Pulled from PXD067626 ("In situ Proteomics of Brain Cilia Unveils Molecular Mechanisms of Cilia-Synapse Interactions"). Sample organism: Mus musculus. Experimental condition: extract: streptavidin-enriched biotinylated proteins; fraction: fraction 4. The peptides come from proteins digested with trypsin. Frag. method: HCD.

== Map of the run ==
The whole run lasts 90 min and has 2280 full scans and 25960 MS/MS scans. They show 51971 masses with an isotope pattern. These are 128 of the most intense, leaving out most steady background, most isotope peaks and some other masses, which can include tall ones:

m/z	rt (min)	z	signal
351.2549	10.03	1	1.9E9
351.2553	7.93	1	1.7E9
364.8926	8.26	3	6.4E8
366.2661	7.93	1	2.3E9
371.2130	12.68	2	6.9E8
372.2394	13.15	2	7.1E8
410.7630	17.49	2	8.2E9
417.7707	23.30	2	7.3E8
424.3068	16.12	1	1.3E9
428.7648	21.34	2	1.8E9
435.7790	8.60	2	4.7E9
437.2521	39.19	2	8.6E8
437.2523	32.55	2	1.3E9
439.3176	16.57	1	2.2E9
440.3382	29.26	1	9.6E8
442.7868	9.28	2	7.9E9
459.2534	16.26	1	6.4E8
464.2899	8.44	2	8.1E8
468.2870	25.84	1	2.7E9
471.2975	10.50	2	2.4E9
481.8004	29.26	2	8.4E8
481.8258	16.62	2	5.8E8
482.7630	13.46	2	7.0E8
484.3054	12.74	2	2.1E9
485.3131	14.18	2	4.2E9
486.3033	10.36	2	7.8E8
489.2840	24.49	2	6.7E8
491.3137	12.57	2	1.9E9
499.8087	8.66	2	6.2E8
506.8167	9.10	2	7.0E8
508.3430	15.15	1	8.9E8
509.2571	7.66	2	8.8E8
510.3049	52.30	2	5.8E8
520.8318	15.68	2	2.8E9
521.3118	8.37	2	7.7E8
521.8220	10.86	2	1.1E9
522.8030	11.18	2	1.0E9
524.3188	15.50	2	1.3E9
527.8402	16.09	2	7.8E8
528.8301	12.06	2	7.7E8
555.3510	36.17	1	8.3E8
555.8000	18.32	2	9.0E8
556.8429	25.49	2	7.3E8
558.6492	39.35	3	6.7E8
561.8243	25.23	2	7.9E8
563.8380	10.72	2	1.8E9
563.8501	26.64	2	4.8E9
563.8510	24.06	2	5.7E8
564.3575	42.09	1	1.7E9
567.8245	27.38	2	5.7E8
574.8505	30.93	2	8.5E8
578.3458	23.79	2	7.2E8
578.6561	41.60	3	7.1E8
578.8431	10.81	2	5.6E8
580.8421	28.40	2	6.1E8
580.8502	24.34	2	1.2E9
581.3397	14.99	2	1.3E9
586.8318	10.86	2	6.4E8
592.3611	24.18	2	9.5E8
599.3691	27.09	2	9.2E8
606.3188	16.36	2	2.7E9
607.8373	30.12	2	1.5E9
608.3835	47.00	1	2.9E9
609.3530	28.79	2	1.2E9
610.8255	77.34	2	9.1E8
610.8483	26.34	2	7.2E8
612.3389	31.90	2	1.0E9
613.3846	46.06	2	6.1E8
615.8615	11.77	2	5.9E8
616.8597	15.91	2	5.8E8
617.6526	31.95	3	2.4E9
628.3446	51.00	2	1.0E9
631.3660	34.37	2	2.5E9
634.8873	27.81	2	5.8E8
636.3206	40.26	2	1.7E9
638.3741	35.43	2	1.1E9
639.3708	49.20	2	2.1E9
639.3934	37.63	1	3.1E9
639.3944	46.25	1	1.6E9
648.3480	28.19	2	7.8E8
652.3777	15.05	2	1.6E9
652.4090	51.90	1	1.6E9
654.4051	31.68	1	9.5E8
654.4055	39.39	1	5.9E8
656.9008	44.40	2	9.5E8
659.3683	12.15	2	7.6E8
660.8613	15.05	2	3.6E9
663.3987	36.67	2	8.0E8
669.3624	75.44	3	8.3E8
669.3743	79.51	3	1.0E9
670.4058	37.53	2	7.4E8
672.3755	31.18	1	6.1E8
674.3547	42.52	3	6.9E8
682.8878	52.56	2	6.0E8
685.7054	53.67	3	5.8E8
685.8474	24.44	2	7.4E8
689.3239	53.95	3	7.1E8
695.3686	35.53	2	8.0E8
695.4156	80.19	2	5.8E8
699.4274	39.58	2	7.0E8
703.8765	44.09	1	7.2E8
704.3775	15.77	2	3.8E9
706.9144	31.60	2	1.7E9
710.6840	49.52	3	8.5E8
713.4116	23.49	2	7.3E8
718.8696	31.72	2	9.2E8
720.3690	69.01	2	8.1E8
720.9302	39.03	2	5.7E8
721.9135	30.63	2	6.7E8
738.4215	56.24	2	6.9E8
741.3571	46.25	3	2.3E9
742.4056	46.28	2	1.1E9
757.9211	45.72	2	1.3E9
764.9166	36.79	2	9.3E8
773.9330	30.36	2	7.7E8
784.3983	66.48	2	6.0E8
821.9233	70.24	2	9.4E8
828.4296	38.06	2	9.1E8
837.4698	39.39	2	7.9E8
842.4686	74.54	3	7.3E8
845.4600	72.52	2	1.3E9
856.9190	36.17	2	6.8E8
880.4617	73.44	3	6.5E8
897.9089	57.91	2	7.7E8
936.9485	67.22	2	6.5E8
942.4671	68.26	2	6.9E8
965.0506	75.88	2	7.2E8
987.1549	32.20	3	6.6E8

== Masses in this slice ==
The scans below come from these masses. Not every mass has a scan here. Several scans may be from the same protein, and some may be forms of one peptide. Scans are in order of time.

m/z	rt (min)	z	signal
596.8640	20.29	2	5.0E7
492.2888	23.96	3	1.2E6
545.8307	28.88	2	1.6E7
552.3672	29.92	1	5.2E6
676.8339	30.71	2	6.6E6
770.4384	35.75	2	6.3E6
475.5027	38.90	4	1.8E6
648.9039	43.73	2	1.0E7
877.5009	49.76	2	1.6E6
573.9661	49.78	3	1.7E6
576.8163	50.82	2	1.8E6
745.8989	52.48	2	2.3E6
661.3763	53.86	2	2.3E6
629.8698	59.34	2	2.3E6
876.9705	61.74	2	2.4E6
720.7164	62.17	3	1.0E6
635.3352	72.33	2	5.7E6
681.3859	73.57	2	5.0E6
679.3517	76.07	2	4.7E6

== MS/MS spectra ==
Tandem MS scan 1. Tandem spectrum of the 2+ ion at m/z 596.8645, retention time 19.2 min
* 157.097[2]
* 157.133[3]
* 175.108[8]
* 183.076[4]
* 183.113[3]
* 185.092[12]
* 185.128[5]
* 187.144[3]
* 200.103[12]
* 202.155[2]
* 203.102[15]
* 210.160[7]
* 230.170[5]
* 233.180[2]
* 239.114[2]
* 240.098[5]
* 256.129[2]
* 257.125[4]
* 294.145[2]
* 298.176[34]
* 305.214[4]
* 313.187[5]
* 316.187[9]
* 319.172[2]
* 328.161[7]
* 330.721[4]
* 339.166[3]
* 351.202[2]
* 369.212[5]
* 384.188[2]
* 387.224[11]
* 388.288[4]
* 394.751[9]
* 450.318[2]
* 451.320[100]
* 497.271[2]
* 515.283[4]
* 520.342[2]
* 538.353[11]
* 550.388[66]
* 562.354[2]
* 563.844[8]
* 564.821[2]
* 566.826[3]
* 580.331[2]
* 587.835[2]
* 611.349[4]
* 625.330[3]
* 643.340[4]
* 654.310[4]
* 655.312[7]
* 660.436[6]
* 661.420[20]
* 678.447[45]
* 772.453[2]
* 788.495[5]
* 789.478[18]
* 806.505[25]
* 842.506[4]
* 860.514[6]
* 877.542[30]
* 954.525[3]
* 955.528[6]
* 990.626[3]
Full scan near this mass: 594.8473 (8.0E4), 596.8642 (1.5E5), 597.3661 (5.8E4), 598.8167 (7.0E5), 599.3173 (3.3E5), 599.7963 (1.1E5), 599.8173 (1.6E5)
Peak assignments: internal IA-CO (157.133); a2+ (175.108); b2-H2O+ (185.092); internal IA (185.128); internal AQ (200.103); b2+ (203.102); internal QQ (257.125); b3-H2O+ (298.176); cleaved tag (305.214); internal IAQ (313.187); b3+ (316.187); internal AQQ (328.161); b4-H2O+ (369.212); b4+ (387.224); y1+ (451.320); b5-H2O+ (497.271); b5+ (515.283); y2+ (550.388); b6-H2O+ (625.330); b6+ (643.340); y3-H2O+ (660.436); y3-NH3+ (661.420); y3+ (678.447); y4-H2O+ (788.495); y4-NH3+ (789.478); y4+ (806.505); y5-NH3+ (860.514); y5+ (877.542); y6+ (990.626)
First choice: TTIAQQVK[TMTpro]
Chance of being right: 99%

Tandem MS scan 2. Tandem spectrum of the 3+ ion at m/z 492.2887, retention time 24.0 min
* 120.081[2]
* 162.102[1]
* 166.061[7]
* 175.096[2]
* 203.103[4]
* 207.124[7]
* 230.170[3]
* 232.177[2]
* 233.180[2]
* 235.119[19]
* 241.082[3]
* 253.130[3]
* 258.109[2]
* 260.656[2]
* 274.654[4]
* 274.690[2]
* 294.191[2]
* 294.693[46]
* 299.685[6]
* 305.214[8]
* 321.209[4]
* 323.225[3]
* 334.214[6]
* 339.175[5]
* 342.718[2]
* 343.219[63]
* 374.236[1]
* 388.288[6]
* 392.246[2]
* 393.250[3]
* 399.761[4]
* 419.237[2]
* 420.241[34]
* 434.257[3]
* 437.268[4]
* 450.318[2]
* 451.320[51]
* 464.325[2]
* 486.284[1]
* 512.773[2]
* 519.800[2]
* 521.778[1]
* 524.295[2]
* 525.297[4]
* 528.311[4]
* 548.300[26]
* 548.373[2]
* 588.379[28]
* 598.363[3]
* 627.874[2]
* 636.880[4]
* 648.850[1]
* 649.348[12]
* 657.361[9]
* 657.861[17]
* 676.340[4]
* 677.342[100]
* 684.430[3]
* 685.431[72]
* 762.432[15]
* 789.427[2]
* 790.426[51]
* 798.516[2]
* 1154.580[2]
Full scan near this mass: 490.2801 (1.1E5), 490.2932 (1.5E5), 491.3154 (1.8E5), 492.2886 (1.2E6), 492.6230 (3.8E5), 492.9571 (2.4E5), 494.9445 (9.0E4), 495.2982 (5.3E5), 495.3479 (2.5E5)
Peak assignments: internal PH-CO (207.124); internal PH (235.119); internal QE (258.109); y2++ (294.693); cleaved tag (305.214); y3++ (343.219); a1+ (392.246); y4++ (399.761); b1+ (420.241); y1+ (451.320); precursor-H2O+++ (486.284); b6++ (512.773); y6-NH3++ (519.800); y6++ (528.311); b2+ (548.300); y2+ (588.379); a3+ (649.348); b3+ (677.342); y3+ (685.431); a4+ (762.432); b4+ (790.426); y4+ (798.516)
First choice: [TMTpro]-N[Deamidated]QEIPHK[TMTpro]
Chance of being right: 99%

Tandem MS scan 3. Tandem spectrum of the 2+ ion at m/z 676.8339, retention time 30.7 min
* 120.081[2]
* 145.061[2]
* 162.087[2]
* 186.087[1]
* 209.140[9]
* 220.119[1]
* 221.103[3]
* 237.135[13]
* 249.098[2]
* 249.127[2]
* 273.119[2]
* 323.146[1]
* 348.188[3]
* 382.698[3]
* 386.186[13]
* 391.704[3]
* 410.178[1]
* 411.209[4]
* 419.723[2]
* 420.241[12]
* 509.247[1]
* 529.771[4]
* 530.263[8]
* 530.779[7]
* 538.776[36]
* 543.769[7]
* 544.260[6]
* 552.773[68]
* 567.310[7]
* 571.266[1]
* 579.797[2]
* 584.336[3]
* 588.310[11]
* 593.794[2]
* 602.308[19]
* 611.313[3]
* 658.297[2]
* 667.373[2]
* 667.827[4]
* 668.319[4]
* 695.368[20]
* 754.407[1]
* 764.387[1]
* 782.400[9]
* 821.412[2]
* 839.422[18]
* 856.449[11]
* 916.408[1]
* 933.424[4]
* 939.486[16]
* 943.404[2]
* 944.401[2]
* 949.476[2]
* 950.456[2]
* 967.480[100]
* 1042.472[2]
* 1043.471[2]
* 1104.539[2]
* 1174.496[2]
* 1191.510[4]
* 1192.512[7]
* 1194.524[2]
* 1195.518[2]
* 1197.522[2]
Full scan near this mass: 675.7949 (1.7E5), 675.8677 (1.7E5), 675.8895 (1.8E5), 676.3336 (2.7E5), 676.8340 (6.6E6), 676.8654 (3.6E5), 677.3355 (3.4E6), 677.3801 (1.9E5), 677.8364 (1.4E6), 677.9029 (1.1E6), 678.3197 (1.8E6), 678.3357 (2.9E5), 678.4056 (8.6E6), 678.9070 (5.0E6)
Peak assignments: immonium F (120.081); internal SG (145.061); internal GQ (186.087); internal HV-CO (209.140); internal HV (237.135); y2+ (249.127); internal QSG (273.119); internal GQH (323.146); y3+ (386.186); internal SGQH (410.178); b1+ (420.241); b7-H2O++ (543.769); b7-NH3++ (544.260); b7++ (552.773); b2+ (567.310); y5+ (571.266); b8-NH3++ (593.794); b8++ (602.308); y6+ (658.297); a3+ (667.373); precursor-H2O++ (667.827); precursor-NH3++ (668.319); b3+ (695.368); a4+ (754.407); b4-H2O+ (764.387); b4+ (782.400); b5-H2O+ (821.412); b5+ (839.422); y8+ (933.424); a6+ (939.486); b6-H2O+ (949.476); b6-NH3+ (950.456); b6+ (967.480); b7+ (1104.539)
First choice: [TMTpro]-DFQSGQHVM
Chance of being right: 99%

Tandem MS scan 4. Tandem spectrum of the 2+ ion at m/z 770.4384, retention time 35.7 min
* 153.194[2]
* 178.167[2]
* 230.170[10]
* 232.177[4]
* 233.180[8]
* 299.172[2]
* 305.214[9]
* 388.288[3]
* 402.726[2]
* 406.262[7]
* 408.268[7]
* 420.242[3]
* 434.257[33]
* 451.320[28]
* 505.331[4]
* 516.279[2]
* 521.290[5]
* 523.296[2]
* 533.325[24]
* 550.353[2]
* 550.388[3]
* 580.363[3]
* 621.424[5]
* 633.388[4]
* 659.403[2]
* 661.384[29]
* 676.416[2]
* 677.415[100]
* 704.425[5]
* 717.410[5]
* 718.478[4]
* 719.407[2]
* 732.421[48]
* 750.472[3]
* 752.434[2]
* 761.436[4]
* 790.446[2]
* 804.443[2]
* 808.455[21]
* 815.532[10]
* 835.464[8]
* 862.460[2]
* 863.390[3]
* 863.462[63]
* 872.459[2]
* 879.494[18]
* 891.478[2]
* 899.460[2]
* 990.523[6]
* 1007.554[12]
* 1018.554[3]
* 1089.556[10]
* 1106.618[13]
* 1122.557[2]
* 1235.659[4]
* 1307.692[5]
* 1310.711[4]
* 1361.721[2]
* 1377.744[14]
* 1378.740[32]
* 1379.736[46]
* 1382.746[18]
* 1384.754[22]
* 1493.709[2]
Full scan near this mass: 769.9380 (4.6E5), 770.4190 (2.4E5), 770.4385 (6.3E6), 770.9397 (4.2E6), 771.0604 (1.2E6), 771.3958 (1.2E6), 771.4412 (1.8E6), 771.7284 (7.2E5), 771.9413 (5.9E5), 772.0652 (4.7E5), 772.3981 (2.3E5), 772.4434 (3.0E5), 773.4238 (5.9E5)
Peak assignments: internal VQA (299.172); cleaved tag (305.214); a1+ (406.262); b1+ (434.257); y1+ (451.320); a2+ (505.331); b2+ (533.325); y2+ (580.363); a3+ (633.388); y3-H2O+ (659.403); b3+ (661.384); y3+ (677.415); a4+ (704.425); b4+ (732.421); precursor-H2O++ (761.436); y4-H2O+ (790.446); y4+ (808.455); a5+ (835.464); y5-NH3+ (862.460); b5+ (863.462); y5+ (879.494); y6-NH3+ (990.523); y6+ (1007.554); b7+ (1089.556); y7+ (1106.618)
First choice: [TMTpro]-EVQAMPEK[TMTpro]
Chance of being right: 99%

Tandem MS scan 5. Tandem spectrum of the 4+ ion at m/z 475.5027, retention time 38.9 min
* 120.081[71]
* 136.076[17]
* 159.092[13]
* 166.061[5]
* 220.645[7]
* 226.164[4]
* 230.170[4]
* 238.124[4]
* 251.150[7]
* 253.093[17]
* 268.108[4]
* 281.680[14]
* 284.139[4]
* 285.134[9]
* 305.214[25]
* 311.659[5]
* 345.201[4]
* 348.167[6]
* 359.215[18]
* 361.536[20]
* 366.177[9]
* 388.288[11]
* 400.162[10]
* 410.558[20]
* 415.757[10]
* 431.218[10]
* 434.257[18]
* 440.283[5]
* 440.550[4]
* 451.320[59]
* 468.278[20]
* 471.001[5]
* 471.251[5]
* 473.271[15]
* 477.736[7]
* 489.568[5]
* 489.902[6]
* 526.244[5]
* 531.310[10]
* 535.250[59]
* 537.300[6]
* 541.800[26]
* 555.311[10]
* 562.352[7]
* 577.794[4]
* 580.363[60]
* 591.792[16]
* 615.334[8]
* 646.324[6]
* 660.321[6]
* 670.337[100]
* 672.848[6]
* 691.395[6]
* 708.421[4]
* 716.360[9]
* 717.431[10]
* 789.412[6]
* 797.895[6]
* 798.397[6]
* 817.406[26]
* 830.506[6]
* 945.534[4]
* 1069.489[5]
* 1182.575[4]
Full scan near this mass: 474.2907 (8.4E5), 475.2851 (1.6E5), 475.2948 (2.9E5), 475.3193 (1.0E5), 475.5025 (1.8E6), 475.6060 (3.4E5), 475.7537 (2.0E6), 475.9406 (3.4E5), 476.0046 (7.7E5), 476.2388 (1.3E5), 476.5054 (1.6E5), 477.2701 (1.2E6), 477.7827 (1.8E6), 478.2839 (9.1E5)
Peak assignments: immonium F (120.081); immonium Y (136.076); y1++ (226.164); internal LH (251.150); internal HD (253.093); y2-H2O++ (281.680); internal FH (285.134); cleaved tag (305.214); y3++ (359.215); y6+++ (361.536); internal HDL (366.177); internal DFH (400.162); y7+++ (410.558); y4++ (415.757); a1+ (440.283); b8+++ (440.550); y1+ (451.320); b1+ (468.278); precursor-H2O++++ (471.001); precursor-NH3++++ (471.251); y5++ (473.271); b5++ (477.736); b6-H2O++ (526.244); b6++ (535.250); b2-H2O+ (537.300); y6++ (541.800); b2+ (555.311); y2-H2O+ (562.352); y2+ (580.363); b7++ (591.792); y7++ (615.334); b8++ (660.321); b3+ (670.337); y8++ (672.848); y9++ (716.360); a4+ (789.412); b4+ (817.406); y4+ (830.506); y5+ (945.534); b6+ (1069.489); b7+ (1182.575)
First choice: [TMTpro]-YSDFHDLHEK[TMTpro]
Chance of being right: 99%

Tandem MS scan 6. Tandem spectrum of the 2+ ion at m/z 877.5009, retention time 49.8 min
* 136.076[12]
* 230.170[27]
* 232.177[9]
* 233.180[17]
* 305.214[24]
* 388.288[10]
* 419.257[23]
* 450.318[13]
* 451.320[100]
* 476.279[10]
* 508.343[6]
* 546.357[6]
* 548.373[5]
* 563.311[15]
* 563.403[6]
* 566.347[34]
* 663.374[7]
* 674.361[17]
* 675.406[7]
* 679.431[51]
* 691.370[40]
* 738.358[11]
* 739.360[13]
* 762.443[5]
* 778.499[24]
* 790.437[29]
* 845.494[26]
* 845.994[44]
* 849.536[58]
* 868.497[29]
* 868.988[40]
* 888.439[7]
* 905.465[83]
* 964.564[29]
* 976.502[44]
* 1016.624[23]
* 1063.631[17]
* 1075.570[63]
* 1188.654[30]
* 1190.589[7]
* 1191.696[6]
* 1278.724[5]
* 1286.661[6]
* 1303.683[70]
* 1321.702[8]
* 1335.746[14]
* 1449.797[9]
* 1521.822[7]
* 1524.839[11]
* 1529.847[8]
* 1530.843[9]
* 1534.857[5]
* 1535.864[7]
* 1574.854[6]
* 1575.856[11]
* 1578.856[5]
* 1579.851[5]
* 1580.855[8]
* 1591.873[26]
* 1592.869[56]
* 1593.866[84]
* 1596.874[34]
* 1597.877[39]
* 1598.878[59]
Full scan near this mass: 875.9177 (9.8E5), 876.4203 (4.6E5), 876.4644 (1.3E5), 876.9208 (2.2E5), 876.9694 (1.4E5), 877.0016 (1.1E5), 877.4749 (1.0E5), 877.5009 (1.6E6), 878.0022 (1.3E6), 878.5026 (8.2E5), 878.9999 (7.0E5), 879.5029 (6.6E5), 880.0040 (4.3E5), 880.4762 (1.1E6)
Peak assignments: cleaved tag (305.214); b1+ (419.257); y1+ (451.320); b2+ (476.279); b3+ (563.311); y2+ (566.347); a4+ (663.374); y3+ (679.431); b4+ (691.370); a5+ (762.443); y4+ (778.499); b5+ (790.437); y5+ (849.536); precursor-H2O++ (868.497); precursor-NH3++ (868.988); b6-NH3+ (888.439); b6+ (905.465); y6+ (964.564); b7+ (976.502); y7+ (1063.631); b8+ (1075.570); b9+ (1188.654); y8+ (1191.696); y9+ (1278.724); b10-NH3+ (1286.661); b10+ (1303.683); y10+ (1335.746)
First choice: [TMTpro]-NGSQVDAVLDK[TMTpro]
Chance of being right: 99%

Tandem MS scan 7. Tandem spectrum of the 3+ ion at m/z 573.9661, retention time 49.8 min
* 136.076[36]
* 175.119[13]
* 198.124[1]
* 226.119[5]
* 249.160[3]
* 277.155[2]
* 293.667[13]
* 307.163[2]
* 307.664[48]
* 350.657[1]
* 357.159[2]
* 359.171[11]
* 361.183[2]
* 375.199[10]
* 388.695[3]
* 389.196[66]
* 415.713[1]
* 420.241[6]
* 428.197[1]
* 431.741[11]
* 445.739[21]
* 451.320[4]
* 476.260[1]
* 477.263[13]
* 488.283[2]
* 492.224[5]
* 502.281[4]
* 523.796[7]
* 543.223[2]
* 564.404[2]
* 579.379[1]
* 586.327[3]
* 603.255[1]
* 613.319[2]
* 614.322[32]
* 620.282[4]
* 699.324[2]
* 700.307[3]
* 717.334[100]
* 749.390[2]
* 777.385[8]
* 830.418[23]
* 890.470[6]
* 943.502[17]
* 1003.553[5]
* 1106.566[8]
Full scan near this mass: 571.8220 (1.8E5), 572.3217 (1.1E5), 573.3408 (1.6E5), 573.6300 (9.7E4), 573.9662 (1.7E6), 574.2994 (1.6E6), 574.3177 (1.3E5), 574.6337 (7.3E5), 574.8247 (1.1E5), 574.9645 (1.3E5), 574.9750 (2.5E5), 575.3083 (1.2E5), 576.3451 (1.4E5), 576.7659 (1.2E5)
Peak assignments: immonium Y (136.076); y1+ (175.119); internal PQ-CO (198.124); internal PQ (226.119); internal YI-CO (249.160); internal YI (277.155); b3++ (307.664); y6-NH3++ (350.657); internal PQM (357.159); y6++ (359.171); y3+ (361.183); b4++ (389.196); y7++ (415.713); b1+ (420.241); internal PQMA (428.197); b5++ (445.739); b2+ (477.263); y4+ (492.224); b6++ (502.281); internal PQMAD (543.223); a3+ (586.327); y5-NH3+ (603.255); b3+ (614.322); y5+ (620.282); y6-H2O+ (699.324); y6-NH3+ (700.307); y6+ (717.334); a4+ (749.390); b4+ (777.385); y7+ (830.418); b5+ (890.470); y8+ (943.502); b6+ (1003.553); y9+ (1106.566)
First choice: [TMTpro]-N[Deamidated]GHYIIPQMADR
Chance of being right: 99%

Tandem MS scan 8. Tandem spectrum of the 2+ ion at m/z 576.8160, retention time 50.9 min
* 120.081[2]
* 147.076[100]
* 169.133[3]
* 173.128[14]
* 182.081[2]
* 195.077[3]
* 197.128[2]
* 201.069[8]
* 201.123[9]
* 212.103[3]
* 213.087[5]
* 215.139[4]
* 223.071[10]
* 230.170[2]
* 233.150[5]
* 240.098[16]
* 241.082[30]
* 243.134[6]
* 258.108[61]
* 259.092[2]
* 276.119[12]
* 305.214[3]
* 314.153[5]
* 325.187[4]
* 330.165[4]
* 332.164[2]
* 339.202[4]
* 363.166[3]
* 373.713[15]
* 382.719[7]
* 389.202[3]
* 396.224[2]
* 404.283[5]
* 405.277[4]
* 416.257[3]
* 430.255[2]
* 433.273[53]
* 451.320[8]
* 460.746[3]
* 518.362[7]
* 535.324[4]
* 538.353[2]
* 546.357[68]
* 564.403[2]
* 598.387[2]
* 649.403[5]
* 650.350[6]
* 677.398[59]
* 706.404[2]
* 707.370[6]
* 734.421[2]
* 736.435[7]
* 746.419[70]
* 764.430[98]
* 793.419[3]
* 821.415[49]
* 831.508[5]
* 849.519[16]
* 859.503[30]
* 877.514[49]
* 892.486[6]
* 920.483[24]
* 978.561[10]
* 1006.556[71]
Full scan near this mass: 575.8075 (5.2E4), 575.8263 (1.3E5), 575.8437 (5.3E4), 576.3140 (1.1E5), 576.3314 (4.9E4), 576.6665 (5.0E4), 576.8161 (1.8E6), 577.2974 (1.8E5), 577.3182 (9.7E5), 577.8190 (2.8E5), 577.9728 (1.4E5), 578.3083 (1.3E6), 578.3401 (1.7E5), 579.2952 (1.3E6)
Peak assignments: y1+ (147.076); internal SL-CO (173.128); internal SL (201.123); internal LE-CO (215.139); internal LE (243.134); y2-H2O+ (258.108); y2-NH3+ (259.092); y2+ (276.119); cleaved tag (305.214); internal IMS-H2O (314.153); internal SLE (330.165); internal IMS (332.164); y3+ (389.202); a1+ (405.277); b1+ (433.273); a2+ (518.362); b2+ (546.357); a3+ (649.403); b3+ (677.398); a4+ (736.435); b4-H2O+ (746.419); b4+ (764.430); a5+ (849.519); b5-H2O+ (859.503); b5+ (877.514); a6+ (978.561); b6+ (1006.556)
First choice: [TMTpro]-QIMSLEQ
Chance of being right: 99%

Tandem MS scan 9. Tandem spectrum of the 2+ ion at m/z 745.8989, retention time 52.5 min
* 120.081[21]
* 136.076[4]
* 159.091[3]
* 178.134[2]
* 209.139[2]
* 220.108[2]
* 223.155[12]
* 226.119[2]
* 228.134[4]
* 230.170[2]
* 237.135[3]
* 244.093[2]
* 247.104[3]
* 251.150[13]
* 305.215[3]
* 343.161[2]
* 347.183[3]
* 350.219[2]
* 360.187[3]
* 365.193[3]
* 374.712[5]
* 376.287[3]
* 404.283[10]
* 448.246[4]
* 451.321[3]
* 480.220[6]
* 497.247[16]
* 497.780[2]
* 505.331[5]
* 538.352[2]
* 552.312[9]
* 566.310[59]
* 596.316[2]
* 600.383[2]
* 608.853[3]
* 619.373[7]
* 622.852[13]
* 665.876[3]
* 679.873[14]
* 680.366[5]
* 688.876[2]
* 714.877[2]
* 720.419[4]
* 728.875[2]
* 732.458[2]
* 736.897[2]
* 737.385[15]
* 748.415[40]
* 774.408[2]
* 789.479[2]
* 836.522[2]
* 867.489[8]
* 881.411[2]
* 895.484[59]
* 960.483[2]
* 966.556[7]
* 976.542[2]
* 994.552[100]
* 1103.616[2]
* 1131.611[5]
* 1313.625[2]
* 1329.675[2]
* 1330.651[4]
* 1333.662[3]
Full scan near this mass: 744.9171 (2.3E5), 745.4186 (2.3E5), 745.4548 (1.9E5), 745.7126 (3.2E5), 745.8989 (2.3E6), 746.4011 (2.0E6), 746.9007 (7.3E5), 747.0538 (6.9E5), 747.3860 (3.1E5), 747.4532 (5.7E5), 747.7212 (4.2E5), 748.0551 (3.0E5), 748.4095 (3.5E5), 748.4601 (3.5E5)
Peak assignments: immonium F (120.081); internal VH-CO (209.139); internal HI-CO (223.155); internal IN (228.134); internal VH (237.135); internal NE (244.093); y2+ (247.104); internal HI (251.150); cleaved tag (305.215); y3-NH3+ (343.161); internal VHI (350.219); y3+ (360.187); internal HIN (365.193); a1+ (376.287); b1+ (404.283); y4-NH3+ (480.220); y4+ (497.247); b2+ (505.331); b7++ (566.310); y5+ (596.316); b3+ (619.373); b8++ (622.852); b9++ (679.873); a4+ (720.419); precursor-H2O++ (736.897); precursor-NH3++ (737.385); b4+ (748.415); a5+ (867.489); b5+ (895.484); a6+ (966.556); b6-H2O+ (976.542); b6+ (994.552); a7+ (1103.616); b7+ (1131.611)
First choice: [TMTpro]-VTNEFVHINN
Chance of being right: 99%

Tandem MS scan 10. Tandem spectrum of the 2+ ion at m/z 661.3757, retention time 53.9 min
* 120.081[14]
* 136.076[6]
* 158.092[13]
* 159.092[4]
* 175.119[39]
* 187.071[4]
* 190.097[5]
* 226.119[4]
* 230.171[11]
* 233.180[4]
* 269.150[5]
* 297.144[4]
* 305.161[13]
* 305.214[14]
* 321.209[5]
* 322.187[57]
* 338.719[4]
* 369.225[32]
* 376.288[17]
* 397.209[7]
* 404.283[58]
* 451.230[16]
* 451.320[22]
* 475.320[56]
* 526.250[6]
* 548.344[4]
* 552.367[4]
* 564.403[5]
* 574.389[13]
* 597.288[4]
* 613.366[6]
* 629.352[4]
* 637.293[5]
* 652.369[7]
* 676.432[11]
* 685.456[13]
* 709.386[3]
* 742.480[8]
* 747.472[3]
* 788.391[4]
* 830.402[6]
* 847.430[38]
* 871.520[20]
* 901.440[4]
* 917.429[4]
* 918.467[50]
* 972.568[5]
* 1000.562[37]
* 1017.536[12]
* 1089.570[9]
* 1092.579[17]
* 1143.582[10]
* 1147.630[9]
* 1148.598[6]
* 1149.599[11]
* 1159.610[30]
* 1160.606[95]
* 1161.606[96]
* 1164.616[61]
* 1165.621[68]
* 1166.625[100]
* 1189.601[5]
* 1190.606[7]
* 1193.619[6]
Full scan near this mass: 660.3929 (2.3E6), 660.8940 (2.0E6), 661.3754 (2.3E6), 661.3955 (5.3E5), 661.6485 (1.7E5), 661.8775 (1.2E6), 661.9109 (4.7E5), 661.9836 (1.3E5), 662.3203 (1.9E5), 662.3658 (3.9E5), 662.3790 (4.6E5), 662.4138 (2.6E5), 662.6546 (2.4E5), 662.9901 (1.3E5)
Peak assignments: immonium F (120.081); y1-NH3+ (158.092); y1+ (175.119); y2-NH3+ (305.161); cleaved tag (305.214); y2+ (322.187); a1+ (376.288); internal PLGE (397.209); b1+ (404.283); y3+ (451.230); b2+ (475.320); internal PLGEE (526.250); y5+ (637.293); precursor-H2O++ (652.369); b4+ (685.456); b5+ (742.480); y7-NH3+ (830.402); y7+ (847.430); b6+ (871.520); y8-NH3+ (901.440); y8+ (918.467); a7+ (972.568); b7+ (1000.562); b8+ (1147.630)
First choice: [TMTpro]-VAPLGEEFR
Chance of being right: 99%

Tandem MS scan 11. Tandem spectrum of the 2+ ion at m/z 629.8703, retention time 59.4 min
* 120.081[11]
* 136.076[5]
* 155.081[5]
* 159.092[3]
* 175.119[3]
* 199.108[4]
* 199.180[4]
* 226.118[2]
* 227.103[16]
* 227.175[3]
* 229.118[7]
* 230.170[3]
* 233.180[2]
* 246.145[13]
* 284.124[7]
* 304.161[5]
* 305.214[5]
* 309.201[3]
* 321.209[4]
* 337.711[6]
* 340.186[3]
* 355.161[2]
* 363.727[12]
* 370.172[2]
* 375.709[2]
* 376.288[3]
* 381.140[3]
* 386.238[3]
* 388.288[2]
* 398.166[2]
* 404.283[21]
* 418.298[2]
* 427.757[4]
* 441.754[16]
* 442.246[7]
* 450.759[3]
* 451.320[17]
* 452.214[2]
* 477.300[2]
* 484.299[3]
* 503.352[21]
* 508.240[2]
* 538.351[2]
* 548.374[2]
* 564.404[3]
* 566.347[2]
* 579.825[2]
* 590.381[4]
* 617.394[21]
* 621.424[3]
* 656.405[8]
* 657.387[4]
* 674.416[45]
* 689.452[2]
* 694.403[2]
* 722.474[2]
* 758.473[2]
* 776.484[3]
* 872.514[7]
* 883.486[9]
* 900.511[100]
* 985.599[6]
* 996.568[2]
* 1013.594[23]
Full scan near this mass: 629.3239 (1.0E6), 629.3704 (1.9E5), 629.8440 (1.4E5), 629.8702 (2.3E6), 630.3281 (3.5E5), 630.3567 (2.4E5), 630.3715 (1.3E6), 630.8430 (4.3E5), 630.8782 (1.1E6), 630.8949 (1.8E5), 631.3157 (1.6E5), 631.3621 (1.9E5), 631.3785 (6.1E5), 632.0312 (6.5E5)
Peak assignments: internal GP (155.081); internal PE-CO (199.108); internal IL-CO (199.180); internal PE (227.103); internal IL (227.175); y2-NH3+ (229.118); y2+ (246.145); internal GPE (284.124); cleaved tag (305.214); internal PEI (340.186); a1+ (376.288); internal NGPE (398.166); b1+ (404.283); b2+ (503.352); b3+ (617.394); b4-H2O+ (656.405); b4-NH3+ (657.387); b4+ (674.416); a6+ (872.514); b6-NH3+ (883.486); b6+ (900.511); a7+ (985.599); b7-NH3+ (996.568); b7+ (1013.594)
First choice: [TMTpro]-VVNGPEILN
Chance of being right: 99%

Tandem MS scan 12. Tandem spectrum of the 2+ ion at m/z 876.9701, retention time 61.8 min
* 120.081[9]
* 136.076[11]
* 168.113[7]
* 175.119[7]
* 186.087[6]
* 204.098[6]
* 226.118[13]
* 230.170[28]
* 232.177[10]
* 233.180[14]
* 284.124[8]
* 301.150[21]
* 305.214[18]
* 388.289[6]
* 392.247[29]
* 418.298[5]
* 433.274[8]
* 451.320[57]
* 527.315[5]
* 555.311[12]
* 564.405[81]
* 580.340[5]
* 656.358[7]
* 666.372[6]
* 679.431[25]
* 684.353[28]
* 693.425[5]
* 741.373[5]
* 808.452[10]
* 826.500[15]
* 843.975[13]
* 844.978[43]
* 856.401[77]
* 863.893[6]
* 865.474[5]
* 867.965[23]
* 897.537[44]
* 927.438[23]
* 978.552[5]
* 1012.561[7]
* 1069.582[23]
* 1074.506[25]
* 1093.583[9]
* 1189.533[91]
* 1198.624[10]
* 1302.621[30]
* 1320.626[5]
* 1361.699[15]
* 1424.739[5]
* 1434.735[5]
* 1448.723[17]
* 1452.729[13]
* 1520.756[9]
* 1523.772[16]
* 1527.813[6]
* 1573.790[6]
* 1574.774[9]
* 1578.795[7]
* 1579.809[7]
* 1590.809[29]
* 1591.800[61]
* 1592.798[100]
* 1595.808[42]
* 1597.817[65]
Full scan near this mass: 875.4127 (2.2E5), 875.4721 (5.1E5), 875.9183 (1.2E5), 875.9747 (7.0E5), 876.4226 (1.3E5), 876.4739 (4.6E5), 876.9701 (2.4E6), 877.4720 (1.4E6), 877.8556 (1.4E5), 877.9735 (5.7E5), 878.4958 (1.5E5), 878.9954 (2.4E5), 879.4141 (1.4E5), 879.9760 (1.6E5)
Peak assignments: immonium F (120.081); immonium Y (136.076); cleaved tag (305.214); b1+ (392.247); y1+ (451.320); a2+ (527.315); b2+ (555.311); y2+ (564.405); a3+ (656.358); y3+ (679.431); b3+ (684.353); b4+ (741.373); y4+ (826.500); b5+ (856.401); precursor-H2O++ (867.965); y5+ (897.537); b6+ (927.438); y6+ (1012.561); y7+ (1069.582); b7+ (1074.506); b8+ (1189.533); y8+ (1198.624); b9+ (1302.621); y9+ (1361.699)
First choice: [TMTpro]-SYEGDAFDLK[TMTpro]
Chance of being right: 99%

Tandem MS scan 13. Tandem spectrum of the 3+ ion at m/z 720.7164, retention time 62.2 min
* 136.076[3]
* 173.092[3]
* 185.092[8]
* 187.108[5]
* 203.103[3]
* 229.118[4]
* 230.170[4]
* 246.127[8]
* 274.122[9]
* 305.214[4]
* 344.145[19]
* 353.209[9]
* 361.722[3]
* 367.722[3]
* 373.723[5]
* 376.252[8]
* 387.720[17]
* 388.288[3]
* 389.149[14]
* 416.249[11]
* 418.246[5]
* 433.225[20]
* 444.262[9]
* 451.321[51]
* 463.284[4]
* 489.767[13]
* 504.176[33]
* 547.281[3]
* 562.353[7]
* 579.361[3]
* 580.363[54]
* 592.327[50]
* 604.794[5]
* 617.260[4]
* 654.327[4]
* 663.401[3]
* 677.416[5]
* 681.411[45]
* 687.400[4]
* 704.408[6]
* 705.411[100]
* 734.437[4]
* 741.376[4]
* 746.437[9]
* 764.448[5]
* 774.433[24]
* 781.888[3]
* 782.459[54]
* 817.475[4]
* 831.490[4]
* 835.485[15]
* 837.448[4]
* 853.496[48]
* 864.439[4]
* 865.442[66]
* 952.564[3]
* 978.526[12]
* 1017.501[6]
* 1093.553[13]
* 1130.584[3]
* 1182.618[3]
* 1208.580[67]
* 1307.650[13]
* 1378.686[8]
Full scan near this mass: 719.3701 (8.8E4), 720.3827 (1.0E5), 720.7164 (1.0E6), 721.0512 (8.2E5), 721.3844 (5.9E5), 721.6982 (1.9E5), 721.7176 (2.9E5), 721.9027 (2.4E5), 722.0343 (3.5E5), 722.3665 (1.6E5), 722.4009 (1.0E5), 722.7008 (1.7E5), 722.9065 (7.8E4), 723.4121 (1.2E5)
Peak assignments: internal AT (173.092); internal TT-H2O (185.092); internal TT (203.103); internal LD (229.118); internal IC[Carbamidomethyl]-CO (246.127); internal IC[Carbamidomethyl] (274.122); cleaved tag (305.214); internal LDD (344.145); b1+ (376.252); internal C[Carbamidomethyl]LD (389.149); y5-H2O++ (418.246); y1+ (451.321); b2+ (463.284); internal C[Carbamidomethyl]LDD (504.176); y2-H2O+ (562.353); y2+ (580.363); b3+ (592.327); y3-H2O+ (663.401); a4+ (677.416); y3+ (681.411); b4-H2O+ (687.400); b4+ (705.411); y4-H2O+ (764.448); y4+ (782.459); y5-H2O+ (835.485); a5+ (837.448); y5+ (853.496); b5+ (865.442); y6+ (952.564); b6+ (978.526); b7+ (1093.553); y8+ (1182.618); b8+ (1208.580); b9+ (1307.650); b10+ (1378.686)
First choice: [TMTpro]-ASEIC[Carbamidomethyl]LDDVATTEK[TMTpro]
Chance of being right: 99%

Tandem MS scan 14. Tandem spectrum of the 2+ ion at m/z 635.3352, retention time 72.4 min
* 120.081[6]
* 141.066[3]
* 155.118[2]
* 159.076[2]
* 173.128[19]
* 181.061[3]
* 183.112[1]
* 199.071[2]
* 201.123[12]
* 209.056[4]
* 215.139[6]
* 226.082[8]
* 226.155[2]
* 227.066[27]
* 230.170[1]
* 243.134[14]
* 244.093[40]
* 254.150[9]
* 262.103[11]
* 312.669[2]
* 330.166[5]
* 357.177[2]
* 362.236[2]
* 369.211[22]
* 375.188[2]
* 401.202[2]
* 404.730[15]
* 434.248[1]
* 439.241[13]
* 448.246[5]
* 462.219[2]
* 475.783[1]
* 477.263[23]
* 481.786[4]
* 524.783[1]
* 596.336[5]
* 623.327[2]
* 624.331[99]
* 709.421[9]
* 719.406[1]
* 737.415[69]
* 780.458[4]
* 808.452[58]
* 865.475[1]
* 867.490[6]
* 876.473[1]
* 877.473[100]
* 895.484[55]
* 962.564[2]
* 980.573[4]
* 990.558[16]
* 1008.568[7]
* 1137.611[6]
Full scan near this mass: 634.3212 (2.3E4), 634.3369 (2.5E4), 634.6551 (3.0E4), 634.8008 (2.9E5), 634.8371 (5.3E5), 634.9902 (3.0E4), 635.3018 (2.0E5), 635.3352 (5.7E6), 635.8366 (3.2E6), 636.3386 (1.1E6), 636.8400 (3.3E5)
Peak assignments: immonium F (120.081); internal AS-H2O (141.066); internal AS (159.076); internal SL-CO (173.128); internal SL-H2O (183.112); internal SL (201.123); internal LE-CO (215.139); internal LE (243.134); y2-H2O+ (244.093); y2+ (262.103); internal SLE (330.166); y3-H2O+ (357.177); b1+ (362.236); y3+ (375.188); internal ASLE (401.202); y4+ (462.219); b2+ (477.263); a3+ (596.336); b3+ (624.331); a4+ (709.421); b4-H2O+ (719.406); b4+ (737.415); a5+ (780.458); b5+ (808.452); a6+ (867.490); b6-H2O+ (877.473); b6+ (895.484); a7+ (980.573); b7-H2O+ (990.558); b7+ (1008.568); b8+ (1137.611)
First choice: [TMTpro]-GDFLASLEN
Chance of being right: 99%

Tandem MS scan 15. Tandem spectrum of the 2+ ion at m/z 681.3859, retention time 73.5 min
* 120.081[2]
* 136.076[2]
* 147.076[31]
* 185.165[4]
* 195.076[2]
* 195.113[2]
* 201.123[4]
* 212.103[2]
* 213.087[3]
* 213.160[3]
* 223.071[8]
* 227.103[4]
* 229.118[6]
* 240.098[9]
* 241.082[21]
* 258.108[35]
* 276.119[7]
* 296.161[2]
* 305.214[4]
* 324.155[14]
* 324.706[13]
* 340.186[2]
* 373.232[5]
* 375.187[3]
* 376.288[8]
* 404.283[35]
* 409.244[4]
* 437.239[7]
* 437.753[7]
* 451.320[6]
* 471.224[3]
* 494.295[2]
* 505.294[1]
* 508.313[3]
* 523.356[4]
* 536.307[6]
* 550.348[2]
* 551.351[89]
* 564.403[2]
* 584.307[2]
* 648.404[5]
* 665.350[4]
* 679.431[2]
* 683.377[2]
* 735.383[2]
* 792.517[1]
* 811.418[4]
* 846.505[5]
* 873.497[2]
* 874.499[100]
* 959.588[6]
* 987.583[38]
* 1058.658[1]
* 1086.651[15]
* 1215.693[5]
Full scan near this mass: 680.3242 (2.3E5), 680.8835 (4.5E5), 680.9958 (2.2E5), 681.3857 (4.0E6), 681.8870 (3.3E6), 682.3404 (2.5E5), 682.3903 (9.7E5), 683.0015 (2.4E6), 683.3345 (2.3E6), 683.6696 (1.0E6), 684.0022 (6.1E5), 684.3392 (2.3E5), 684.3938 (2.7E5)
Peak assignments: immonium F (120.081); y1+ (147.076); internal IV-CO (185.165); internal PP (195.113); internal VE-CO (201.123); internal IV (213.160); internal PE (227.103); internal VE (229.118); y2-H2O+ (258.108); y2+ (276.119); cleaved tag (305.214); internal PPE (324.155); internal PEI (340.186); y3+ (375.187); a1+ (376.288); b1+ (404.283); internal PPEI (437.239); internal FPPE (471.224); a2+ (523.356); internal PPEIV (536.307); b2+ (551.351); b3+ (648.404); internal PPEIVE (665.350); y7+ (811.418); a5+ (846.505); b5+ (874.499); a6+ (959.588); b6+ (987.583); a7+ (1058.658); b7+ (1086.651); b8+ (1215.693)
First choice: [TMTpro]-VFPPEIVEQ
Chance of being right: 99%

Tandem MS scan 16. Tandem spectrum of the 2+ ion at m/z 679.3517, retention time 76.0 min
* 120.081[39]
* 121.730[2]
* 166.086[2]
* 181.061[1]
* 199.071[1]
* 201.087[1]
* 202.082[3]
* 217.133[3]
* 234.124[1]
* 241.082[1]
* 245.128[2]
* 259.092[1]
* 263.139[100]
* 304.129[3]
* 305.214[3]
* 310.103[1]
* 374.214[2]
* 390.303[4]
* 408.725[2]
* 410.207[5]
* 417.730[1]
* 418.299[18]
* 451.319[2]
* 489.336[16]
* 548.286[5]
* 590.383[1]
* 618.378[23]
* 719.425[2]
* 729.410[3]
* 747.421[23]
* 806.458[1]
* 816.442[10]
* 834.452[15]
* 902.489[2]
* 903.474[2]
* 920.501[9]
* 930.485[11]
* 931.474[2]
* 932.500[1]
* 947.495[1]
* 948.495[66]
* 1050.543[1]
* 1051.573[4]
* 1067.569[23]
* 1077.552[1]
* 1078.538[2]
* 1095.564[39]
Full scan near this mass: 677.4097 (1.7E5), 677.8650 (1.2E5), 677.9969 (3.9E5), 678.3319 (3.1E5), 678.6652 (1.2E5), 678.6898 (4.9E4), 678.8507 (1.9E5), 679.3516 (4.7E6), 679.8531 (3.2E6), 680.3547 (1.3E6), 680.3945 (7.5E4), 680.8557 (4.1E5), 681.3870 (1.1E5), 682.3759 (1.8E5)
Peak assignments: immonium F (120.081); y1+ (166.086); internal AE (201.087); internal SN (202.082); internal EE-H2O (241.082); y2-H2O+ (245.128); internal EE (259.092); y2+ (263.139); cleaved tag (305.214); a1+ (390.303); y3+ (410.207); b1+ (418.299); b2+ (489.336); a3+ (590.383); b3+ (618.378); a4+ (719.425); b4-H2O+ (729.410); b4+ (747.421); a5+ (806.458); b5-H2O+ (816.442); b5+ (834.452); a6+ (920.501); b6-H2O+ (930.485); b6-NH3+ (931.474); b6+ (948.495); a7+ (1067.569); b7-H2O+ (1077.552); b7-NH3+ (1078.538); b7+ (1095.564)
First choice: [TMTpro]-IAEESNFPF
Chance of being right: 99%

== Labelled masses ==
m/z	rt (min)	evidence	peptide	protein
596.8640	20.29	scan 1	TTIAQQVK[TMTpro]	Nsf
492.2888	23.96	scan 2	[TMTpro]-N[Deamidated]QEIPHK[TMTpro]	Ppp6c
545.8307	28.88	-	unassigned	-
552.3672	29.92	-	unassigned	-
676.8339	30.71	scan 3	[TMTpro]-DFQSGQHVM	Nsf
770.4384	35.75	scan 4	[TMTpro]-EVQAMPEK[TMTpro]	Vps13c
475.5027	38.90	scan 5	[TMTpro]-YSDFHDLHEK[TMTpro]	Nisch
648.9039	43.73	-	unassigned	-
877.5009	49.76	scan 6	[TMTpro]-NGSQVDAVLDK[TMTpro]	Vps13c
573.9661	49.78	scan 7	[TMTpro]-N[Deamidated]GHYIIPQMADR	Git1
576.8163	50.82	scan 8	[TMTpro]-QIMSLEQ	Vps13c
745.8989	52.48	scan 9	[TMTpro]-VTNEFVHINN	Ppp6c
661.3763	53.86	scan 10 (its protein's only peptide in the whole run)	[TMTpro]-VAPLGEEFR	APOA1 of Bos taurus, a contaminant (rests on one peptide)
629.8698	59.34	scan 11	[TMTpro]-VVNGPEILN	Nsf
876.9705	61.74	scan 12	[TMTpro]-SYEGDAFDLK[TMTpro]	Vps13c
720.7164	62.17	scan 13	[TMTpro]-ASEIC[Carbamidomethyl]LDDVATTEK[TMTpro]	Nisch
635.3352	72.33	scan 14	[TMTpro]-GDFLASLEN	Nsf
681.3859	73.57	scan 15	[TMTpro]-VFPPEIVEQ	Nsf
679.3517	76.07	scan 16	[TMTpro]-IAEESNFPF	Nsf

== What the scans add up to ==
- Scans 1, 3, 11, 14, 15 and 16: 6 peptides of Vesicle-fusing ATPase (Nsf, P46460). These scans cover residues 28-36, 239-247, 284-292, 478-486, 556-564 and 692-699 of its 744 residues.
- Scans 2 and 9: 2 peptides of Serine/threonine-protein phosphatase 6 catalytic subunit (Ppp6c, Q9CQR6). These scans cover residues 182-188 and 220-229 of its 305 residues.
- Scans 4, 6, 8 and 12: 4 peptides of Intermembrane lipid transfer protein VPS13C (Vps13c, Q8BX70). These scans cover residues 1054-1061, 1588-1597, 2032-2042 and 3129-3135 of its 3748 residues.
- Scans 5 and 13: 2 peptides of Nischarin (Nisch, Q80TM9). These scans cover residues 51-60 and 434-447 of its 1593 residues.